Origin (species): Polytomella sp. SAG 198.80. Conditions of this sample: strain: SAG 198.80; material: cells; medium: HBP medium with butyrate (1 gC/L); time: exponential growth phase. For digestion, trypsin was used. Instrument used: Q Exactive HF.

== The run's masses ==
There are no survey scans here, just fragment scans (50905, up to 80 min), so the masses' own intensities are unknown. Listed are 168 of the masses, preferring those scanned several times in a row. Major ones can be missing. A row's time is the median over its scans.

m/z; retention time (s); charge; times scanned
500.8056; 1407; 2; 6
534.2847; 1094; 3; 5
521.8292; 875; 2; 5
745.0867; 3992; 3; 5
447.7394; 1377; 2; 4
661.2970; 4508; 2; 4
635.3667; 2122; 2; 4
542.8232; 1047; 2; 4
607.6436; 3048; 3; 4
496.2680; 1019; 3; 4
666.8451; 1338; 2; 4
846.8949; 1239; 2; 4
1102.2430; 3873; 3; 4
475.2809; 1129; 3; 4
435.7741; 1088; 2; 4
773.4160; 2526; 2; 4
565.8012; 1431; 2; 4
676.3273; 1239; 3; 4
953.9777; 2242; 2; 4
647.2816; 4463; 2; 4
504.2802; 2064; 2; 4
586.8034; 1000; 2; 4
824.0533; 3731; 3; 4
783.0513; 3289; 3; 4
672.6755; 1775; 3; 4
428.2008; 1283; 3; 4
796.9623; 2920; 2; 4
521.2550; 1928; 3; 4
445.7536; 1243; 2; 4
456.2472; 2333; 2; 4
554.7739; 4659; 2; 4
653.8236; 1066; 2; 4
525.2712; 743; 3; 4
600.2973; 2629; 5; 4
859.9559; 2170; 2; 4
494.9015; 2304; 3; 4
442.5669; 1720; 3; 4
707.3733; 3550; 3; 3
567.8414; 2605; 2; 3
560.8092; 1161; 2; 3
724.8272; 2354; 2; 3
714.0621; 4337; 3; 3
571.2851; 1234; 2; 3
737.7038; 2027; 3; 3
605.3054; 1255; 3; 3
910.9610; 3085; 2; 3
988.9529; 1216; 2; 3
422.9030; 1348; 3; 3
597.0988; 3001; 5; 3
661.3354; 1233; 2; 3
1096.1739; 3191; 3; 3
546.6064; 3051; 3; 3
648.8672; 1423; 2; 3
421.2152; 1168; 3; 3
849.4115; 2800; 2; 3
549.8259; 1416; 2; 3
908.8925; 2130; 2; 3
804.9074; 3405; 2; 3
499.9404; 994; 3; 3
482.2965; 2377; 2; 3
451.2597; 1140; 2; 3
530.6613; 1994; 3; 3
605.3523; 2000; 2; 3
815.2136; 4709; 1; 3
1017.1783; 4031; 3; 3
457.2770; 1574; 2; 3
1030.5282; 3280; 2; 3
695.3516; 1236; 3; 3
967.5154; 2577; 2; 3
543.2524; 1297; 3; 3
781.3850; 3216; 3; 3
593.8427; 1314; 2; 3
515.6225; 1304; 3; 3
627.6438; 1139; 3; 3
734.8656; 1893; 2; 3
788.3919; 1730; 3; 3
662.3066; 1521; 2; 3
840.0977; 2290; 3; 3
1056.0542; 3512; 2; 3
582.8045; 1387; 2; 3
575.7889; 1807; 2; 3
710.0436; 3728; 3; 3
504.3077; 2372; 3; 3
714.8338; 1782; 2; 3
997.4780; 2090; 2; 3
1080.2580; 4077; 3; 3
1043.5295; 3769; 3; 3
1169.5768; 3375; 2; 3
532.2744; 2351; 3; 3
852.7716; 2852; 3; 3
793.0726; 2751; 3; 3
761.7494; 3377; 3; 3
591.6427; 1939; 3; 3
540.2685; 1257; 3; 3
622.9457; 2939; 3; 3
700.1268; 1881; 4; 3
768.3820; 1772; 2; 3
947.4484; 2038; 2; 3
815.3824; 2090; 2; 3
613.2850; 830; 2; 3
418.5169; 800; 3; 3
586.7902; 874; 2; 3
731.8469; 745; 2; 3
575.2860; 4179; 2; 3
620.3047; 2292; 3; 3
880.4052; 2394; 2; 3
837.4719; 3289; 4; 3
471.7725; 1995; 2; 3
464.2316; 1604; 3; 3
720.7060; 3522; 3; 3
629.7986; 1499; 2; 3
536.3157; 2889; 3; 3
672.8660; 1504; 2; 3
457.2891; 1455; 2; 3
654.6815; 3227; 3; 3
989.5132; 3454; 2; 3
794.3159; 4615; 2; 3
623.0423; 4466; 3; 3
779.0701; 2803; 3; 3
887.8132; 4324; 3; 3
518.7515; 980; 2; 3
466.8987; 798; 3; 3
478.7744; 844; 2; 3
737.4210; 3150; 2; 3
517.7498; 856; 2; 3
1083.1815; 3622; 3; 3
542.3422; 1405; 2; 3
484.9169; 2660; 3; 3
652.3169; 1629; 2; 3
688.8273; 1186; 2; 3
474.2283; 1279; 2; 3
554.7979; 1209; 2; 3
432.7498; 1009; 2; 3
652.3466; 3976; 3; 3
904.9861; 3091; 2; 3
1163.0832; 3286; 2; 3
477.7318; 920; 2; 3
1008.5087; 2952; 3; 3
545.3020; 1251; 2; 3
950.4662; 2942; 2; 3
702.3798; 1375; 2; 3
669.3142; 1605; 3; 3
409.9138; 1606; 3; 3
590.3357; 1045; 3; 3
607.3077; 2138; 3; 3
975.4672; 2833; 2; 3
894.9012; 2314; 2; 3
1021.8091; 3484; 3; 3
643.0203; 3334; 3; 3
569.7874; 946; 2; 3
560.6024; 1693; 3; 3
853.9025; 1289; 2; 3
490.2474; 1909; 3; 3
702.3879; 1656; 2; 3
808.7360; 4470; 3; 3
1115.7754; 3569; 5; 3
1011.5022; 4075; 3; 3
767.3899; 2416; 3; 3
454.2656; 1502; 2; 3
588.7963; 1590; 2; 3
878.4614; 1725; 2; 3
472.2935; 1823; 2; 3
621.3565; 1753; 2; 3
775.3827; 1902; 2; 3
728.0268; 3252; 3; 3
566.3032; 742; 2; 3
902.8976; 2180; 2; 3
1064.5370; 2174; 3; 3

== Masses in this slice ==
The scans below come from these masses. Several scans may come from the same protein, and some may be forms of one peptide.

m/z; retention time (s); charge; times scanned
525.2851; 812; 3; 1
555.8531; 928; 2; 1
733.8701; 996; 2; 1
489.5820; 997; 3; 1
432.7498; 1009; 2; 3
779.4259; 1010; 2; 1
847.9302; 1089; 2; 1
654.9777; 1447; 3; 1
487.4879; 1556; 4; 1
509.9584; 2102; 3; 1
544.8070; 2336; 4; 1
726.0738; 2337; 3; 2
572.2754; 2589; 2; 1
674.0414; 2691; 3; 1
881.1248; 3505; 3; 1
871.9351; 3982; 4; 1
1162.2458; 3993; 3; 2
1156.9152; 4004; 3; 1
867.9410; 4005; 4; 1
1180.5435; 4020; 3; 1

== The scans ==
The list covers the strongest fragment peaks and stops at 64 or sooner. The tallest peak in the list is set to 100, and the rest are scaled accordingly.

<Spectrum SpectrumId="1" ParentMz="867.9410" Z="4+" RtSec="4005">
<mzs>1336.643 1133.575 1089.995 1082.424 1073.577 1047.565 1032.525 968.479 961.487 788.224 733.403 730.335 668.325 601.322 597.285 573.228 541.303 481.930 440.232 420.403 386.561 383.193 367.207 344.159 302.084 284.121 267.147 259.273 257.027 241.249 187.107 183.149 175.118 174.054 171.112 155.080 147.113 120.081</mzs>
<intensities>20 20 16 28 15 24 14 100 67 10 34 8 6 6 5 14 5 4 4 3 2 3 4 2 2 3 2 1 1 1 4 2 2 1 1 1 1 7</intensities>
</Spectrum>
ID: DVPDAVVDAFFFPIPGVSLFSDTAPMPPVHQR
Posterior probability: 90%
Peak identities: y1 (175.118) | y3 (440.232) | y6 (733.403) | y6(2+) (367.207) | y8 (961.487) | y9 (1032.525) | y10 (1133.575) | y12(2+) (668.325) | y18(2+) (968.479) | y20(2+) (1073.577) | b6 (597.285) | a2 (187.107) | PG internal (155.080) | AV internal (171.112) | PDA internal (284.121) | immonium F (120.081)

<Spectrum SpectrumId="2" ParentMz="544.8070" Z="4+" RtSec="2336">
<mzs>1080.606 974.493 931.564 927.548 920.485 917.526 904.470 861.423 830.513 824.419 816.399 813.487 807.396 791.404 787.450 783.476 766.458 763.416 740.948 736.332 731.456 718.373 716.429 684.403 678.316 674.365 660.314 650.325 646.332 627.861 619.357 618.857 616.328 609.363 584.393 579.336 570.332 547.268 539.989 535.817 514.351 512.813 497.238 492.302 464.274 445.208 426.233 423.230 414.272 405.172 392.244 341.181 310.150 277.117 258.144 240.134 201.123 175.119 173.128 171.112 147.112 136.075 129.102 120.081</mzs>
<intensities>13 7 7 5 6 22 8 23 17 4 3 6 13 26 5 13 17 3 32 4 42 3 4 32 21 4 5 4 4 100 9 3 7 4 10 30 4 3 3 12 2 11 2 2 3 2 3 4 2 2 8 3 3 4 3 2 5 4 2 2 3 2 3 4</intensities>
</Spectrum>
ID: ESGLATHLLPSSSLPELIRR
Posterior probability: 90%
Peak identities: y1 (175.119) | y6 (783.476) | y6(2+) (392.244) | y8(2+) (492.302) | y9(2+) (535.817) | y10(2+) (579.336) | y11(2+) (627.861) | y12(2+) (684.403) | y13(2+) (740.948) | y14(3+) (539.989) | y6-NH3 (766.458) | y10-H2O(2+) (570.332) | y11-H2O(2+) (618.857) | y11-NH3(2+) (619.357) | b7-H2O (678.316) | b8-H2O (791.404) | GL internal (171.112) | SL-CO internal (173.128) | SL internal (201.123) | SGL-H2O internal (240.134) | SGL internal (258.144) | ATH internal (310.150)

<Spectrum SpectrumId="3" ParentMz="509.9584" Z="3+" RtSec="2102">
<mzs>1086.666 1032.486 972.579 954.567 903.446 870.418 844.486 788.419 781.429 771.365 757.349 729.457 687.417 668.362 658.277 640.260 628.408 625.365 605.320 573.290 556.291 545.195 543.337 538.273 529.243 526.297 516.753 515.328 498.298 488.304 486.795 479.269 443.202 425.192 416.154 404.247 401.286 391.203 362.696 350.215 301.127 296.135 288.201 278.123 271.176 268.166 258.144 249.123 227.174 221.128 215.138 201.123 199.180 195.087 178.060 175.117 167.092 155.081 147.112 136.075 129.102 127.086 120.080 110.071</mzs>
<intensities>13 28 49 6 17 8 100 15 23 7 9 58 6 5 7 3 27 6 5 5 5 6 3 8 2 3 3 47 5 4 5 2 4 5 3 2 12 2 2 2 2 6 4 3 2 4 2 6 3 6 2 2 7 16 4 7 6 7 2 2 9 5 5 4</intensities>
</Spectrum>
ID: GHTFLKDTLNLLR
Posterior probability: 99%
Peak identities: y1 (175.117) | y2 (288.201) | y3 (401.286) | y4 (515.328) | y5 (628.408) | y6 (729.457) | y7 (844.486) | y8 (972.579) | y8(2+) (486.795) | y9(2+) (543.337) | b2 (195.087) | b3 (296.135) | b4 (443.202) | b5 (556.291) | y2-NH3 (271.176) | y4-NH3 (498.298) | y8-H2O (954.567) | b3-H2O (278.123) | b4-H2O (425.192) | b5-H2O (538.273) | b7-H2O(2+) (391.203) | a2 (167.092) | LL-CO internal (199.180) | TL internal (215.138) | TF-CO internal (221.128) | LL internal (227.174) | TF internal (249.123) | immonium H (110.071) | immonium F (120.080)

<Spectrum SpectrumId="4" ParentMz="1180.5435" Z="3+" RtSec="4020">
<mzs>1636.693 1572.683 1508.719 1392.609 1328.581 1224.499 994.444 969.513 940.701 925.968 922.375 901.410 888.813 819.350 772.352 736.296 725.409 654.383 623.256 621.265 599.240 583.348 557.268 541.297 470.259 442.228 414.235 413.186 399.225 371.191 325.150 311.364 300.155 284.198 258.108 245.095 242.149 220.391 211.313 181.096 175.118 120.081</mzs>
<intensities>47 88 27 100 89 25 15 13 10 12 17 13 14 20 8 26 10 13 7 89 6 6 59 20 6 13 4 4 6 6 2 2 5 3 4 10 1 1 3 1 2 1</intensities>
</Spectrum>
ID: AADLAVLADVLDSMELEFPM(+15.99)PASSQSVDPM(+15.99)SDR
Posterior probability: 90%
Peak identities: y1 (175.118) | y5 (621.265) | y6 (736.296) | y11 (1224.499) | y13 (1392.609) | y15 (1636.693) | b3 (258.108) | b4 (371.191) | b5 (442.228) | b6 (541.297) | b7 (654.383) | b8 (725.409) | y5-CH4SO (557.268) | y15-CH4SO (1572.683) | a5 (414.235) | PM(+15.99) internal (245.095) | LAV internal (284.198) | ADL internal (300.155) | DLAV internal (399.225) | PM(+15.99)PA internal (413.186) | immonium F (120.081)

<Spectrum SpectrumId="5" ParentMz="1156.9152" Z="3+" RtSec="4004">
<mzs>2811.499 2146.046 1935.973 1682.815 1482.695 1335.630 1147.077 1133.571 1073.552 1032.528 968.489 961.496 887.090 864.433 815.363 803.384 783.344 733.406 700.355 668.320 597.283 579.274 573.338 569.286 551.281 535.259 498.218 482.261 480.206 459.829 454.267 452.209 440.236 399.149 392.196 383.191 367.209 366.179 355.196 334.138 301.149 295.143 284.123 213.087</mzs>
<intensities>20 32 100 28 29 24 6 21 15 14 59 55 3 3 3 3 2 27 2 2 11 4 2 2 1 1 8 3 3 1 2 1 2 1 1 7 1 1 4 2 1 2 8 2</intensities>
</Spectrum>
The same neutral mass as scan 1, at another charge and at about the same time. Recurring here: that scan's y3, y6, y6(2+), y8, y9, y10, y12(2+) and y18(2+).
ID: DVPDAVVDAFFFPIPGVSLFSDTAPMPPVHQR
Posterior probability: 90%
Peak identities: y3 (440.236) | y6 (733.406) | y6(2+) (367.209) | y7 (864.433) | y8 (961.496) | y9 (1032.528) | y10 (1133.571) | y12 (1335.630) | y12(2+) (668.320) | y13 (1482.695) | y15 (1682.815) | y18 (1935.973) | y18(2+) (968.489) | y20(2+) (1073.552) | y21(2+) (1147.077) | b5 (498.218) | b6 (597.283) | b5-H2O (480.206) | b6-H2O (579.274) | a6 (569.286) | PD internal (213.087) | PDA internal (284.123) | FF internal (295.143) | DAF internal (334.138) | AFF internal (366.179) | VPDA internal (383.191) | FFP internal (392.196)

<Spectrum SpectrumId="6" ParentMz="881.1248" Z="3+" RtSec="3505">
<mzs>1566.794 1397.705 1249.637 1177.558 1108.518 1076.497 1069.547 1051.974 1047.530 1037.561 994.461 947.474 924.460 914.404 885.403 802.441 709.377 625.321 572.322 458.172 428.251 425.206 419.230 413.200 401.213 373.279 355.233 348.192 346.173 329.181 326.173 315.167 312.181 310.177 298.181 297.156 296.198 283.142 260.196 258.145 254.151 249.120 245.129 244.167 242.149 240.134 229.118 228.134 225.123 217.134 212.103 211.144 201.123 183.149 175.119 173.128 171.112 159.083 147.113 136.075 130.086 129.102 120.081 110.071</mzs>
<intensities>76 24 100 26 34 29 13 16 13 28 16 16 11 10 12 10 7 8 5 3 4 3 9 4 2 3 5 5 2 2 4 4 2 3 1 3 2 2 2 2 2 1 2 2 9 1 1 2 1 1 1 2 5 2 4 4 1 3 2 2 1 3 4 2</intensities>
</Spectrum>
ID: TVFAMPEVSIGLFPDIGASHFLHR
Posterior probability: 90%
Peak identities: y1 (175.119) | y2 (312.181) | y4 (572.322) | y5 (709.377) | y9 (1037.561) | y11 (1249.637) | y11(2+) (625.321) | y14 (1566.794) | b2 (201.123) | b3 (348.192) | b4 (419.230) | b4-H2O (401.213) | a2 (173.128) | IG internal (171.112) | FP-CO internal (217.134) | EV internal (229.118) | SIG-H2O internal (240.134) | IGA internal (242.149) | FP internal (245.129) | SIG internal (258.145) | PEV internal (326.173) | IGAS internal (329.181) | PEVS internal (413.200) | immonium H (110.071) | immonium F (120.081)

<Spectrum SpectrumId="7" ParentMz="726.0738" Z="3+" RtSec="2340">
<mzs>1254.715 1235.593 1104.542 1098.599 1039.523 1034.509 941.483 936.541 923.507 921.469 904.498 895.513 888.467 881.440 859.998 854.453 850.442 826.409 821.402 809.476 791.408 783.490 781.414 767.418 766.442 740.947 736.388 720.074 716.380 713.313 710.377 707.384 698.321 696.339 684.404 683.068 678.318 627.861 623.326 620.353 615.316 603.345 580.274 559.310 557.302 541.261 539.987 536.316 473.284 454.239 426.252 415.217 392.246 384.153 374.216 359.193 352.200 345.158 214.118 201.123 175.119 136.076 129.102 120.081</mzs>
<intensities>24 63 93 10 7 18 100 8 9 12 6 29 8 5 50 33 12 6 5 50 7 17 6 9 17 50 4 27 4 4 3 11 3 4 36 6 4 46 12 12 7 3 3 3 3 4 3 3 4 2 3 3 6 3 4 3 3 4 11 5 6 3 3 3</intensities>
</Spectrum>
Same neutral mass as scan 2, at another charge and at about the same time. Shared peaks include that scan's y1, y6, y6(2+), y11(2+), y12(2+) and y13(2+).
ID: ESGLATHLLPSSSLPELIRR
Posterior probability: 90%
Peak identities: y1 (175.119) | y6 (783.490) | y6(2+) (392.246) | y11 (1254.715) | y11(2+) (627.861) | y12(2+) (684.404) | y13(2+) (740.947) | y14(2+) (809.476) | y15(2+) (859.998) | y16(2+) (895.513) | b7 (696.339) | b18(2+) (923.507) | b6-H2O (541.261) | b7-H2O (678.318) | b8-H2O (791.408) | b9-H2O (904.498) | precursor-H2O(3+) (720.074) | SL internal (201.123) | THL internal (352.200)

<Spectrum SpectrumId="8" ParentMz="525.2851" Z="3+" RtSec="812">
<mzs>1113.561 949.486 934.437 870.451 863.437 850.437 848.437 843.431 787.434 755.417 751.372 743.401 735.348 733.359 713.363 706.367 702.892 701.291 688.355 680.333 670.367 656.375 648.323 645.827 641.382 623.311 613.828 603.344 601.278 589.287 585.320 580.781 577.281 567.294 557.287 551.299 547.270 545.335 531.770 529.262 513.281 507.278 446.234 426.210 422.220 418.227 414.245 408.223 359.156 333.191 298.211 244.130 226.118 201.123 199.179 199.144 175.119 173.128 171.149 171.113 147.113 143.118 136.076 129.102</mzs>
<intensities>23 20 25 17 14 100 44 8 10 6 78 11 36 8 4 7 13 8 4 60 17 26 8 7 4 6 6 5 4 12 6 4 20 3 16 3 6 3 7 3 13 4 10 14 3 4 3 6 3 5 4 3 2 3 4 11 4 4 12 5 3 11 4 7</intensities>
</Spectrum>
ID: AVLIDKDNKPM(+15.99)WK
Posterior probability: 90%
Peak identities: y1 (147.113) | y2 (333.191) | y4 (577.281) | y7 (934.437) | y8(2+) (531.770) | y9(2+) (589.287) | y10(2+) (645.827) | b2 (171.113) | b7 (755.417) | y1-H2O (129.102) | y4-CH4SO (513.281) | y5-NH3 (688.355) | y9-CH4SO (1113.561) | y9-CH4SO(2+) (557.287) | y9-NH3(2+) (580.781) | y10-CH4SO(2+) (613.828) | y12-NH3(2+) (743.401) | a2 (143.118)
Further peaks fit a co-eluting peptide: VVVAGGSAGGFK/2 at m/z 524.79, with b2 (199.144) | b3 (298.211) | y4 (408.223) | y7 (623.311) | y8 (680.333) | y9 (751.372) | y10 (850.437)

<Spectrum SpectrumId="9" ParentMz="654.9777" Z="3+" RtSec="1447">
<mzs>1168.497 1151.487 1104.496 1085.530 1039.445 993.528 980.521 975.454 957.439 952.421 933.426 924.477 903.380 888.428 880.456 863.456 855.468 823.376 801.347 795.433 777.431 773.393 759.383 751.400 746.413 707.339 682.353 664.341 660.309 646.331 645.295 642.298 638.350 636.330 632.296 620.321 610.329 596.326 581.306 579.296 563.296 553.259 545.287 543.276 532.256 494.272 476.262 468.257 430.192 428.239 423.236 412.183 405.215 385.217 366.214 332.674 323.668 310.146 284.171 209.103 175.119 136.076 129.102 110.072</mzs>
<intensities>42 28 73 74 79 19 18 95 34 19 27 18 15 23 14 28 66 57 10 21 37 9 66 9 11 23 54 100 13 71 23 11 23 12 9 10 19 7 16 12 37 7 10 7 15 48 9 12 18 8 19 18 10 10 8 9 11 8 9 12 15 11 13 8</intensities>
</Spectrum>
ID: HATLASTLESEYQM(+15.99)THK
Posterior probability: 99%
Peak identities: y2 (284.171) | y3 (385.217) | y4 (532.256) | y5 (660.309) | y6 (823.376) | y7 (952.421) | y8 (1039.445) | y9 (1168.497) | b2 (209.103) | b3 (310.146) | b4 (423.236) | b5 (494.272) | b6 (581.306) | b7 (682.353) | b8 (795.433) | b9 (924.477) | y1-H2O (129.102) | y4-CH4SO (468.257) | y5-H2O (642.298) | y6-CH4SO (759.383) | y8-CH4SO (975.454) | y9-CH4SO (1104.496) | y9-NH3 (1151.487) | y10-H2O(2+) (632.296) | b5-H2O (476.262) | b6-H2O (563.296) | b7-H2O (664.341) | b7-H2O(2+) (332.674) | b8-H2O (777.431) | b13-H2O(2+) (707.339) | immonium H (110.072) | immonium Y (136.076)

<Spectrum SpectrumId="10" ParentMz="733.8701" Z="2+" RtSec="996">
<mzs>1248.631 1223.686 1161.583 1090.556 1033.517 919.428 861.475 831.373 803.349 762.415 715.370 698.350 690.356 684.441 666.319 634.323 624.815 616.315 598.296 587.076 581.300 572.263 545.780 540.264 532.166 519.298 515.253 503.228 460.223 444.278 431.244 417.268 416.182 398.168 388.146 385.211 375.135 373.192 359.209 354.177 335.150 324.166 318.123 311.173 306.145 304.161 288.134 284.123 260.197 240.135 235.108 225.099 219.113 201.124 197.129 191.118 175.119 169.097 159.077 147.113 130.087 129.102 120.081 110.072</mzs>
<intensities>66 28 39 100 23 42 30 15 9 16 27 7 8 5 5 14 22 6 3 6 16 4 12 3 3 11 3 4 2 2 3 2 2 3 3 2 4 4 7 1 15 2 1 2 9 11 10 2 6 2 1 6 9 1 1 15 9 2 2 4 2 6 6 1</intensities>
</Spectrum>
ID: AFSAGGDVKDC(+57.02)VLK
Posterior probability: 99%
Peak identities: y1 (147.113) | y2 (260.197) | y4 (519.298) | y5 (634.323) | y6 (762.415) | y7(2+) (431.244) | y10 (1090.556) | y10(2+) (545.780) | y11 (1161.583) | y11(2+) (581.300) | y12 (1248.631) | y12(2+) (624.815) | y13(2+) (698.350) | b2 (219.113) | b3 (306.145) | y1-H2O (129.102) | y1-NH3 (130.087) | y5-H2O (616.315) | b3-H2O (288.134) | a2 (191.118) | SA internal (159.077) | FS internal (235.108) | C(+57.02)VL internal (373.192) | DC(+57.02)V internal (375.135) | VKDC(+57.02) internal (503.228) | immonium F (120.081)

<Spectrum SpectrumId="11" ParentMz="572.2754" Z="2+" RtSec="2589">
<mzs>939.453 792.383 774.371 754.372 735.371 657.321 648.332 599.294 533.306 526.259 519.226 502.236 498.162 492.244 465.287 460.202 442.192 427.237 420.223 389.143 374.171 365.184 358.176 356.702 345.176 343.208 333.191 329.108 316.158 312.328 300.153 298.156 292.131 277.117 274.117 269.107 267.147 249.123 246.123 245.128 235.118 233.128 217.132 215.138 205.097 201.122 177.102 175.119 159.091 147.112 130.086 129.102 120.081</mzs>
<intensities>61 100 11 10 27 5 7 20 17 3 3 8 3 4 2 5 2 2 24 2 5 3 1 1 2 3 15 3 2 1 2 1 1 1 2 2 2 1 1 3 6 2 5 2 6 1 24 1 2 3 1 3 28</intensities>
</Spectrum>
ID: GFFGSDLSWK
Posterior probability: 99%
Peak identities: y1 (147.112) | y2 (333.191) | y3 (420.223) | y4 (533.306) | y5 (648.332) | y6 (735.371) | y7 (792.383) | y8 (939.453) | b2 (205.097) | y1-H2O (129.102) | y1-NH3 (130.086) | y5-NH3(2+) (316.158) | y7-H2O (774.371) | a2 (177.102) | LS internal (201.122) | SW-CO internal (246.123) | SW internal (274.117) | immonium F (120.081) | immonium W (159.091)

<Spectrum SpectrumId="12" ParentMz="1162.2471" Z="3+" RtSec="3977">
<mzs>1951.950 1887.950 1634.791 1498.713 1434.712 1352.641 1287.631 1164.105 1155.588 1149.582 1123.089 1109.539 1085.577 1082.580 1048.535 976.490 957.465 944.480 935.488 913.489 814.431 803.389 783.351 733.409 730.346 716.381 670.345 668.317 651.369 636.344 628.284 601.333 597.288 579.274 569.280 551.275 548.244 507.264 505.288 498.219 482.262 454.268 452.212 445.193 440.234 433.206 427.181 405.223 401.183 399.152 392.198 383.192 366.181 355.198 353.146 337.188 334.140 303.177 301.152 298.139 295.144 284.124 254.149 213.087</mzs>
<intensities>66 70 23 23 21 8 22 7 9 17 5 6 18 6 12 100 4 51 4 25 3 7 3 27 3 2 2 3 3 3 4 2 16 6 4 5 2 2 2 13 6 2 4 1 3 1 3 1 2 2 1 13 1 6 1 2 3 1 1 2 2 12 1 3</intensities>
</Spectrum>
Relative to scan 1, the neutral mass is about 15.98 Da heavier. Recurring here: that scan's b6, y3 and y6. Shifted by that mass, divided by the ion's charge: scan 1's y10 to 1149.582, y18(2+) to 976.490.
ID: DVPDAVVDAFFFPIPGVSLFSDTAPM(+15.99)PPVHQR
Posterior probability: 90%
Peak identities: y2 (303.177) | y3 (440.234) | y6 (733.409) | y9 (1048.535) | y10 (1149.582) | y13 (1498.713) | y18 (1951.950) | y18(2+) (976.490) | b4 (427.181) | b5 (498.219) | b6 (597.288) | y6-NH3 (716.381) | y10-CH4SO (1085.577) | y13-CH4SO (1434.712) | b6-H2O (579.274) | PD internal (213.087) | PGV internal (254.149) | PDA internal (284.124) | FF internal (295.144) | DAF internal (334.140) | AFF internal (366.181) | VPDA internal (383.192) | FFP internal (392.198) | VDAF internal (433.206) | PGVSL internal (454.268) | PDAVV internal (482.262) | PGVSLF internal (601.333)

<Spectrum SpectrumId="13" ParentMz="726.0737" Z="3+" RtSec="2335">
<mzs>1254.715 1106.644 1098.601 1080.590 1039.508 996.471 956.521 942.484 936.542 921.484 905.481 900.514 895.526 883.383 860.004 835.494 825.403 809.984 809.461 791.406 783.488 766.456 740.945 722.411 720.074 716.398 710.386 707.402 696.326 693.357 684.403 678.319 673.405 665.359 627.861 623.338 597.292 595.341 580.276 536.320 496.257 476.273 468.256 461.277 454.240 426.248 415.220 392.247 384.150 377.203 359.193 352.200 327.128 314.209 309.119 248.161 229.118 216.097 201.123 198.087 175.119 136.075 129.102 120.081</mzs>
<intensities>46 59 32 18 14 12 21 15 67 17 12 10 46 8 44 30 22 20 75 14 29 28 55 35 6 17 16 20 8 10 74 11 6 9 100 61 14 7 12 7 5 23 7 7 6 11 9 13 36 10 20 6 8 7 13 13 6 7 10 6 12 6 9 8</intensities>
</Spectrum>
Same precursor as scan 7 and at about the same time. Recurring here: scan 7's y6(2+), y11, y11(2+), y12(2+), y13(2+), y14(2+), y15(2+) and y16(2+).
ID: ESGLATHLLPSSSLPELIRR
Posterior probability: 90%
Peak identities: y1 (175.119) | y6 (783.488) | y6(2+) (392.247) | y11 (1254.715) | y11(2+) (627.861) | y12(2+) (684.403) | y13(2+) (740.945) | y14(2+) (809.461) | y15(2+) (860.004) | y16(2+) (895.526) | b7 (696.326) | y6-NH3 (766.456) | b7-H2O (678.319) | b8-H2O (791.406) | precursor-H2O(3+) (720.074) | SL internal (201.123) | THL internal (352.200)

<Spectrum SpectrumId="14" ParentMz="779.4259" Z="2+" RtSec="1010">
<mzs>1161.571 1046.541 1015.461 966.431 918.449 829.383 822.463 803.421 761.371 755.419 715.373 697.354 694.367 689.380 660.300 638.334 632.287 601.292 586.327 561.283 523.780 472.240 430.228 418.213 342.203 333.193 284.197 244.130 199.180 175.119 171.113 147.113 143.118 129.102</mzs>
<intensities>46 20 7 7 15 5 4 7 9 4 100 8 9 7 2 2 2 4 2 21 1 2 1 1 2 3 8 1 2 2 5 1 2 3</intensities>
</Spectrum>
Relative to scan 8, the neutral mass is about 16.00 Da lighter. Shared peaks include scan 8's b2, b7, y1 and y2. Shifted by that mass, divided by the ion's charge: that scan's y4 to 561.283, y7 to 918.449, y8(2+) to 523.780.
ID: AVLIDKDNKPMWK
Posterior probability: 99%
Peak identities: y1 (147.113) | y2 (333.193) | y4 (561.283) | y5 (689.380) | y6 (803.421) | y7 (918.449) | y8 (1046.541) | y8(2+) (523.780) | y9 (1161.571) | y11(2+) (694.367) | b2 (171.113) | b3 (284.197) | b7 (755.419) | y1-H2O (129.102) | a2 (143.118) | DK internal (244.130) | LID internal (342.203) | IDKD internal (472.240)

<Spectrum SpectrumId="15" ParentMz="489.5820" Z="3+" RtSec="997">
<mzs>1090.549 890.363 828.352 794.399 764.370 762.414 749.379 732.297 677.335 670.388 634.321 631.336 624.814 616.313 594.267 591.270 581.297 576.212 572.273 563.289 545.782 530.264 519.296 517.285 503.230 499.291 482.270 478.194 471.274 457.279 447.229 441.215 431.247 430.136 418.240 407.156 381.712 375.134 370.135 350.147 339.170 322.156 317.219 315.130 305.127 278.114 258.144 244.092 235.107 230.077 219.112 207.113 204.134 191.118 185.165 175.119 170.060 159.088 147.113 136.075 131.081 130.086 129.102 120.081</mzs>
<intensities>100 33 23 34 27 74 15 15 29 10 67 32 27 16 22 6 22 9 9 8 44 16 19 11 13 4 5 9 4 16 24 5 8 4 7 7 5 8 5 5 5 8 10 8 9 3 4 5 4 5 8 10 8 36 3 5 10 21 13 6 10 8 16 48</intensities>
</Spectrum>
The same neutral mass as scan 10, in a different charge state and at about the same time. Shared peaks include that scan's y4, y5, y6, y7(2+), y10, y10(2+), y11(2+) and y12(2+).
ID: AFSAGGDVKDC(+57.02)VLK
Posterior probability: 99%
Peak identities: y1 (147.113) | y4 (519.296) | y5 (634.321) | y6 (762.414) | y6(2+) (381.712) | y7(2+) (431.247) | y10 (1090.549) | y10(2+) (545.782) | y11(2+) (581.297) | y12(2+) (624.814) | b2 (219.112) | y1-H2O (129.102) | y1-NH3 (130.086) | y5-H2O (616.313) | a2 (191.118) | FS-CO internal (207.113) | GGD internal (230.077) | FS internal (235.107) | DC(+57.02)V internal (375.134) | VKDC(+57.02) internal (503.230) | immonium F (120.081)

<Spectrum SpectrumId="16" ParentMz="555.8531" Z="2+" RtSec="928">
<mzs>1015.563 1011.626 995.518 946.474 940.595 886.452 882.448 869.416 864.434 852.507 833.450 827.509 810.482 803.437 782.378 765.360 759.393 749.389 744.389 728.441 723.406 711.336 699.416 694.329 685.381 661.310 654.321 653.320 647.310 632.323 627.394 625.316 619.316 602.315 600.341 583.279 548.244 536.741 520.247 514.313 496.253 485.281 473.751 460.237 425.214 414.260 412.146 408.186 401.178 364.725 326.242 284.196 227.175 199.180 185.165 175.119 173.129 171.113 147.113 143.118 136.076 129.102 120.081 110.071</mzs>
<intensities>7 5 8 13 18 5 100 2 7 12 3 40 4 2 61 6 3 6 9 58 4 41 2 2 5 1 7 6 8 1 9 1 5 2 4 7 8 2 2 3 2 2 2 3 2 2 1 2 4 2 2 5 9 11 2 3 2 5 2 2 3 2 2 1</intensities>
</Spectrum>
ID: VALVTLNRPK
Posterior probability: 99%
Peak identities: y1 (147.113) | y4 (514.313) | y5 (627.394) | y6 (728.441) | y6(2+) (364.725) | y7 (827.509) | y7(2+) (414.260) | y8 (940.595) | y9 (1011.626) | b2 (171.113) | b3 (284.196) | y1-H2O (129.102) | y7-NH3 (810.482) | a2 (143.118) | TLNR internal (485.281)

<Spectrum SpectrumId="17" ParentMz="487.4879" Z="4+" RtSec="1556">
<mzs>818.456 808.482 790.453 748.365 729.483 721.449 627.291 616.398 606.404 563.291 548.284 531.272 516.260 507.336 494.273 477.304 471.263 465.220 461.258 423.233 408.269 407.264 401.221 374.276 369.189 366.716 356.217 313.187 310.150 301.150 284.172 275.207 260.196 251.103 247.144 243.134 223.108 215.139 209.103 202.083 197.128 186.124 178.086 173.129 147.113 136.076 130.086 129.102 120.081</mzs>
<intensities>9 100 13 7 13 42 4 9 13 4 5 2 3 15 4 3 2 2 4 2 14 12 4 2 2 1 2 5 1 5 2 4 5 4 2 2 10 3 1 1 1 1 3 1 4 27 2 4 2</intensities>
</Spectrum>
Relative to scan 9, this peptide measures about 15.99 Da lighter. Shared peaks include scan 9's b2, b3, b4, b5 and y2. Shifted by that mass: scan 9's y4 to 516.260.
ID: HATLASTLESEYQMTHK
Posterior probability: 90%
Peak identities: y1 (147.113) | y2 (284.172) | y4 (516.260) | b2 (209.103) | b3 (310.150) | b4 (423.233) | b5 (494.273) | y1-H2O (129.102) | y1-NH3 (130.086) | y5-NH3 (627.291) | b6-H2O (563.291) | immonium Y (136.076)

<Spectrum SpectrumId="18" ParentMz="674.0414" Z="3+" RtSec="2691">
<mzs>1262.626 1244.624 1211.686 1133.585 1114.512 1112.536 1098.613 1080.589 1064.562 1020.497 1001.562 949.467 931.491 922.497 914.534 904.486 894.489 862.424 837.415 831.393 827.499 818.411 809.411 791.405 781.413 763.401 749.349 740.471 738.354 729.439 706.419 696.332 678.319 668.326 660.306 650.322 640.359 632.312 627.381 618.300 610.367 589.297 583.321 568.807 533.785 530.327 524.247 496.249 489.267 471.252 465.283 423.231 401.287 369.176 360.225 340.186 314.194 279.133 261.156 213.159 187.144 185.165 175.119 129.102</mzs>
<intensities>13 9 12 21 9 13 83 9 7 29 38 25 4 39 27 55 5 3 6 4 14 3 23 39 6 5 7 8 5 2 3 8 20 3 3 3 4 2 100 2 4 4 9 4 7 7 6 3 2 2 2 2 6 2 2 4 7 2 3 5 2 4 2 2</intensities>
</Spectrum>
Relative to scan 2, this peptide measures about 156.10 Da lighter. Recurring here: scan 2's y1. Shifted by that mass, divided by the ion's charge: scan 2's y6 to 627.381 (y5 here), y6(2+) to 314.194 (y5(2+) here).
ID: ESGLATHLLPSSSLPELIR
Posterior probability: 99%
Peak identities: y1 (175.119) | y3 (401.287) | y4 (530.327) | y5 (627.381) | y5(2+) (314.194) | y6 (740.471) | y7 (827.499) | y8 (914.534) | y9 (1001.562) | y10 (1098.613) | y11 (1211.686) | b7 (696.332) | b8 (809.411) | b9 (922.497) | y10-H2O (1080.589) | b4-H2O (369.176) | b7-H2O (678.319) | b8-H2O (791.405) | b9-H2O (904.486) | b13-H2O (1262.626) | LPE internal (340.186) | LATH internal (423.231) | THLL internal (465.283)

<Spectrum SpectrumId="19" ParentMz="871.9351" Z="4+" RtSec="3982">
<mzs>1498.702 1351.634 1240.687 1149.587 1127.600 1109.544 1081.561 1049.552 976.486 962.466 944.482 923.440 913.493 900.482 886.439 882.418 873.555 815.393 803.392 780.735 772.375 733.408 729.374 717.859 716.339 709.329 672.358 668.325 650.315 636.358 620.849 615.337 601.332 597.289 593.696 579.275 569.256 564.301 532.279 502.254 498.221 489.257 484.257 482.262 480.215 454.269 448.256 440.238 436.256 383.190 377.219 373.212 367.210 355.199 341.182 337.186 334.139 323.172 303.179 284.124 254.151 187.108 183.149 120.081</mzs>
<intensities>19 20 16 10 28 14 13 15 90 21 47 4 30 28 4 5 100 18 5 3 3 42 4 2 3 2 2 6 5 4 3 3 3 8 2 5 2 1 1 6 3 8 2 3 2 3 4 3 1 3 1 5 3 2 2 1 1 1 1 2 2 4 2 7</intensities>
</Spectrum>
Same neutral mass as scan 12, at another charge and at about the same time. Recurring here: scan 12's b5, b6, y2, y3, y6, y10, y13 and y18(2+).
ID: DVPDAVVDAFFFPIPGVSLFSDTAPM(+15.99)PPVHQR
Posterior probability: 90%
Peak identities: y2 (303.179) | y3 (440.238) | y5 (636.358) | y6 (733.408) | y6(2+) (367.210) | y8(2+) (489.257) | y10 (1149.587) | y12 (1351.634) | y13 (1498.702) | y18(2+) (976.486) | y20(2+) (1081.561) | b5 (498.221) | b6 (597.289) | b9 (882.418) | b5-H2O (480.215) | b6-H2O (579.275) | a2 (187.108) | PGV internal (254.151) | PDA internal (284.124) | DAF internal (334.139) | PGVS internal (341.182) | PGVSL internal (454.269) | PDAVV internal (482.262) | PGVSLF internal (601.332) | immonium F (120.081)

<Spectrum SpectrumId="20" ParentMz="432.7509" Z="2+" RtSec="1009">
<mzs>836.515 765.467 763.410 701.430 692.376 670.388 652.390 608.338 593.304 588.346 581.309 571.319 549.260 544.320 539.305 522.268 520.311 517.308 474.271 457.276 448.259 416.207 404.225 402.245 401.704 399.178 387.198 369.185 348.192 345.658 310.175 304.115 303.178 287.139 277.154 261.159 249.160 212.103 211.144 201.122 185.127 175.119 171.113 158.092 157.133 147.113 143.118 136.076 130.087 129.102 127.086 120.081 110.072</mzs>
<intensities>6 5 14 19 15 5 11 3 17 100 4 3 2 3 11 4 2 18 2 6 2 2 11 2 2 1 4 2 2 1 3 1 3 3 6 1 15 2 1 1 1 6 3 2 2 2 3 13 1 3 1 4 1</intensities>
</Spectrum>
ID: YLAITGAR
Posterior probability: 99%
Peak identities: y1 (175.119) | y3 (303.178) | y4 (404.225) | y5 (517.308) | y6 (588.346) | y7 (701.430) | b2 (277.154) | b3 (348.192) | y1-NH3 (158.092) | y4-NH3 (387.198) | y6-NH3 (571.319) | a2 (249.160) | LA-CO internal (157.133) | LA internal (185.127) | immonium Y (136.076)

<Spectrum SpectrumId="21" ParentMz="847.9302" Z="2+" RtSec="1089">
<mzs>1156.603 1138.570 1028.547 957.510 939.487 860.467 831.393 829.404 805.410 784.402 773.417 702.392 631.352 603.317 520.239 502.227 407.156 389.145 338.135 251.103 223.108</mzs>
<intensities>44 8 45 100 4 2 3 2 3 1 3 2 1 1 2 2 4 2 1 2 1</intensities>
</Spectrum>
ID: SYSSIQAPSAAATAAAAR as its M+1 isotope
Posterior probability: 99%
Peak identities: y7 (631.352) | y8 (702.392) | y9 (773.417) | y10 (860.467) | y11 (957.510) | y12 (1028.547) | y13 (1156.603) | b2 (251.103) | b3 (338.135) | b4-H2O (407.156) | b5-H2O (520.239) | a2 (223.108)

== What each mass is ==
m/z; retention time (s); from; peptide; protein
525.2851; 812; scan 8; AVLIDKDNKPM(+15.99)WK; 3-hydroxyisobutyryl-CoA hydrolase (A0A7S0YNW8)
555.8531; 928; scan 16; VALVTLNRPK; 3-hydroxyisobutyryl-CoA hydrolase (A0A7S0YNW8)
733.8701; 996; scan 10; AFSAGGDVKDC(+57.02)VLK; 3-hydroxyisobutyryl-CoA hydrolase (A0A7S0YNW8)
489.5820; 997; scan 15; AFSAGGDVKDC(+57.02)VLK; 3-hydroxyisobutyryl-CoA hydrolase (A0A7S0YNW8)
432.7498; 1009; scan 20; YLAITGAR; 3-hydroxyisobutyryl-CoA hydrolase (A0A7S0YNW8)
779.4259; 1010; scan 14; AVLIDKDNKPMWK; 3-hydroxyisobutyryl-CoA hydrolase (A0A7S0YNW8)
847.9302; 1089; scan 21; SYSSIQAPSAAATAAAAR as its M+1 isotope; 3-hydroxyisobutyryl-CoA hydrolase (A0A7S0YNW8)
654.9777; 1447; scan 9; HATLASTLESEYQM(+15.99)THK; 3-hydroxyisobutyryl-CoA hydrolase (A0A7S0YNW8)
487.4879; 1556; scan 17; HATLASTLESEYQMTHK; 3-hydroxyisobutyryl-CoA hydrolase (A0A7S0YNW8)
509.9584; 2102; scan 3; GHTFLKDTLNLLR; 3-hydroxyisobutyryl-CoA hydrolase (A0A7S0YNW8)
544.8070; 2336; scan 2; ESGLATHLLPSSSLPELIRR; 3-hydroxyisobutyryl-CoA hydrolase (A0A7S0YNW8)
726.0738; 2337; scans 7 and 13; ESGLATHLLPSSSLPELIRR; 3-hydroxyisobutyryl-CoA hydrolase (A0A7S0YNW8)
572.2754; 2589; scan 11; GFFGSDLSWK; 3-hydroxyisobutyryl-CoA hydrolase (A0A7S0YNW8)
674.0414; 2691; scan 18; ESGLATHLLPSSSLPELIR; 3-hydroxyisobutyryl-CoA hydrolase (A0A7S0YNW8)
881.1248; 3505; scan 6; TVFAMPEVSIGLFPDIGASHFLHR; 3-hydroxyisobutyryl-CoA hydrolase (A0A7S0YNW8)
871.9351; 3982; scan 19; DVPDAVVDAFFFPIPGVSLFSDTAPM(+15.99)PPVHQR; 3-hydroxyisobutyryl-CoA hydrolase (A0A7S0YNW8)
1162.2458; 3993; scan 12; DVPDAVVDAFFFPIPGVSLFSDTAPM(+15.99)PPVHQR; 3-hydroxyisobutyryl-CoA hydrolase (A0A7S0YNW8)
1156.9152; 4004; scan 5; DVPDAVVDAFFFPIPGVSLFSDTAPMPPVHQR; 3-hydroxyisobutyryl-CoA hydrolase (A0A7S0YNW8)
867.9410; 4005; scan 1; DVPDAVVDAFFFPIPGVSLFSDTAPMPPVHQR; 3-hydroxyisobutyryl-CoA hydrolase (A0A7S0YNW8)
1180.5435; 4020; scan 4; AADLAVLADVLDSMELEFPM(+15.99)PASSQSVDPM(+15.99)SDR; 3-hydroxyisobutyryl-CoA hydrolase (A0A7S0YNW8)

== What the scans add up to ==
- Scans 1, 2, 3, 4, 5, 6, 7, 8, 9, 10, 11, 12, 13, 14, 15, 16, 17, 18, 19, 20 and 21: 13 peptides of 3-hydroxyisobutyryl-CoA hydrolase (PPAR00522_LOCUS14719, A0A7S0YNW8, Polytomella parva). These scans cover residues 14-23, 62-75, 133-156, 164-171, 179-198, 207-249, 285-297, 316-332, 346-358, 364-395 and 402-419 of its 419 residues.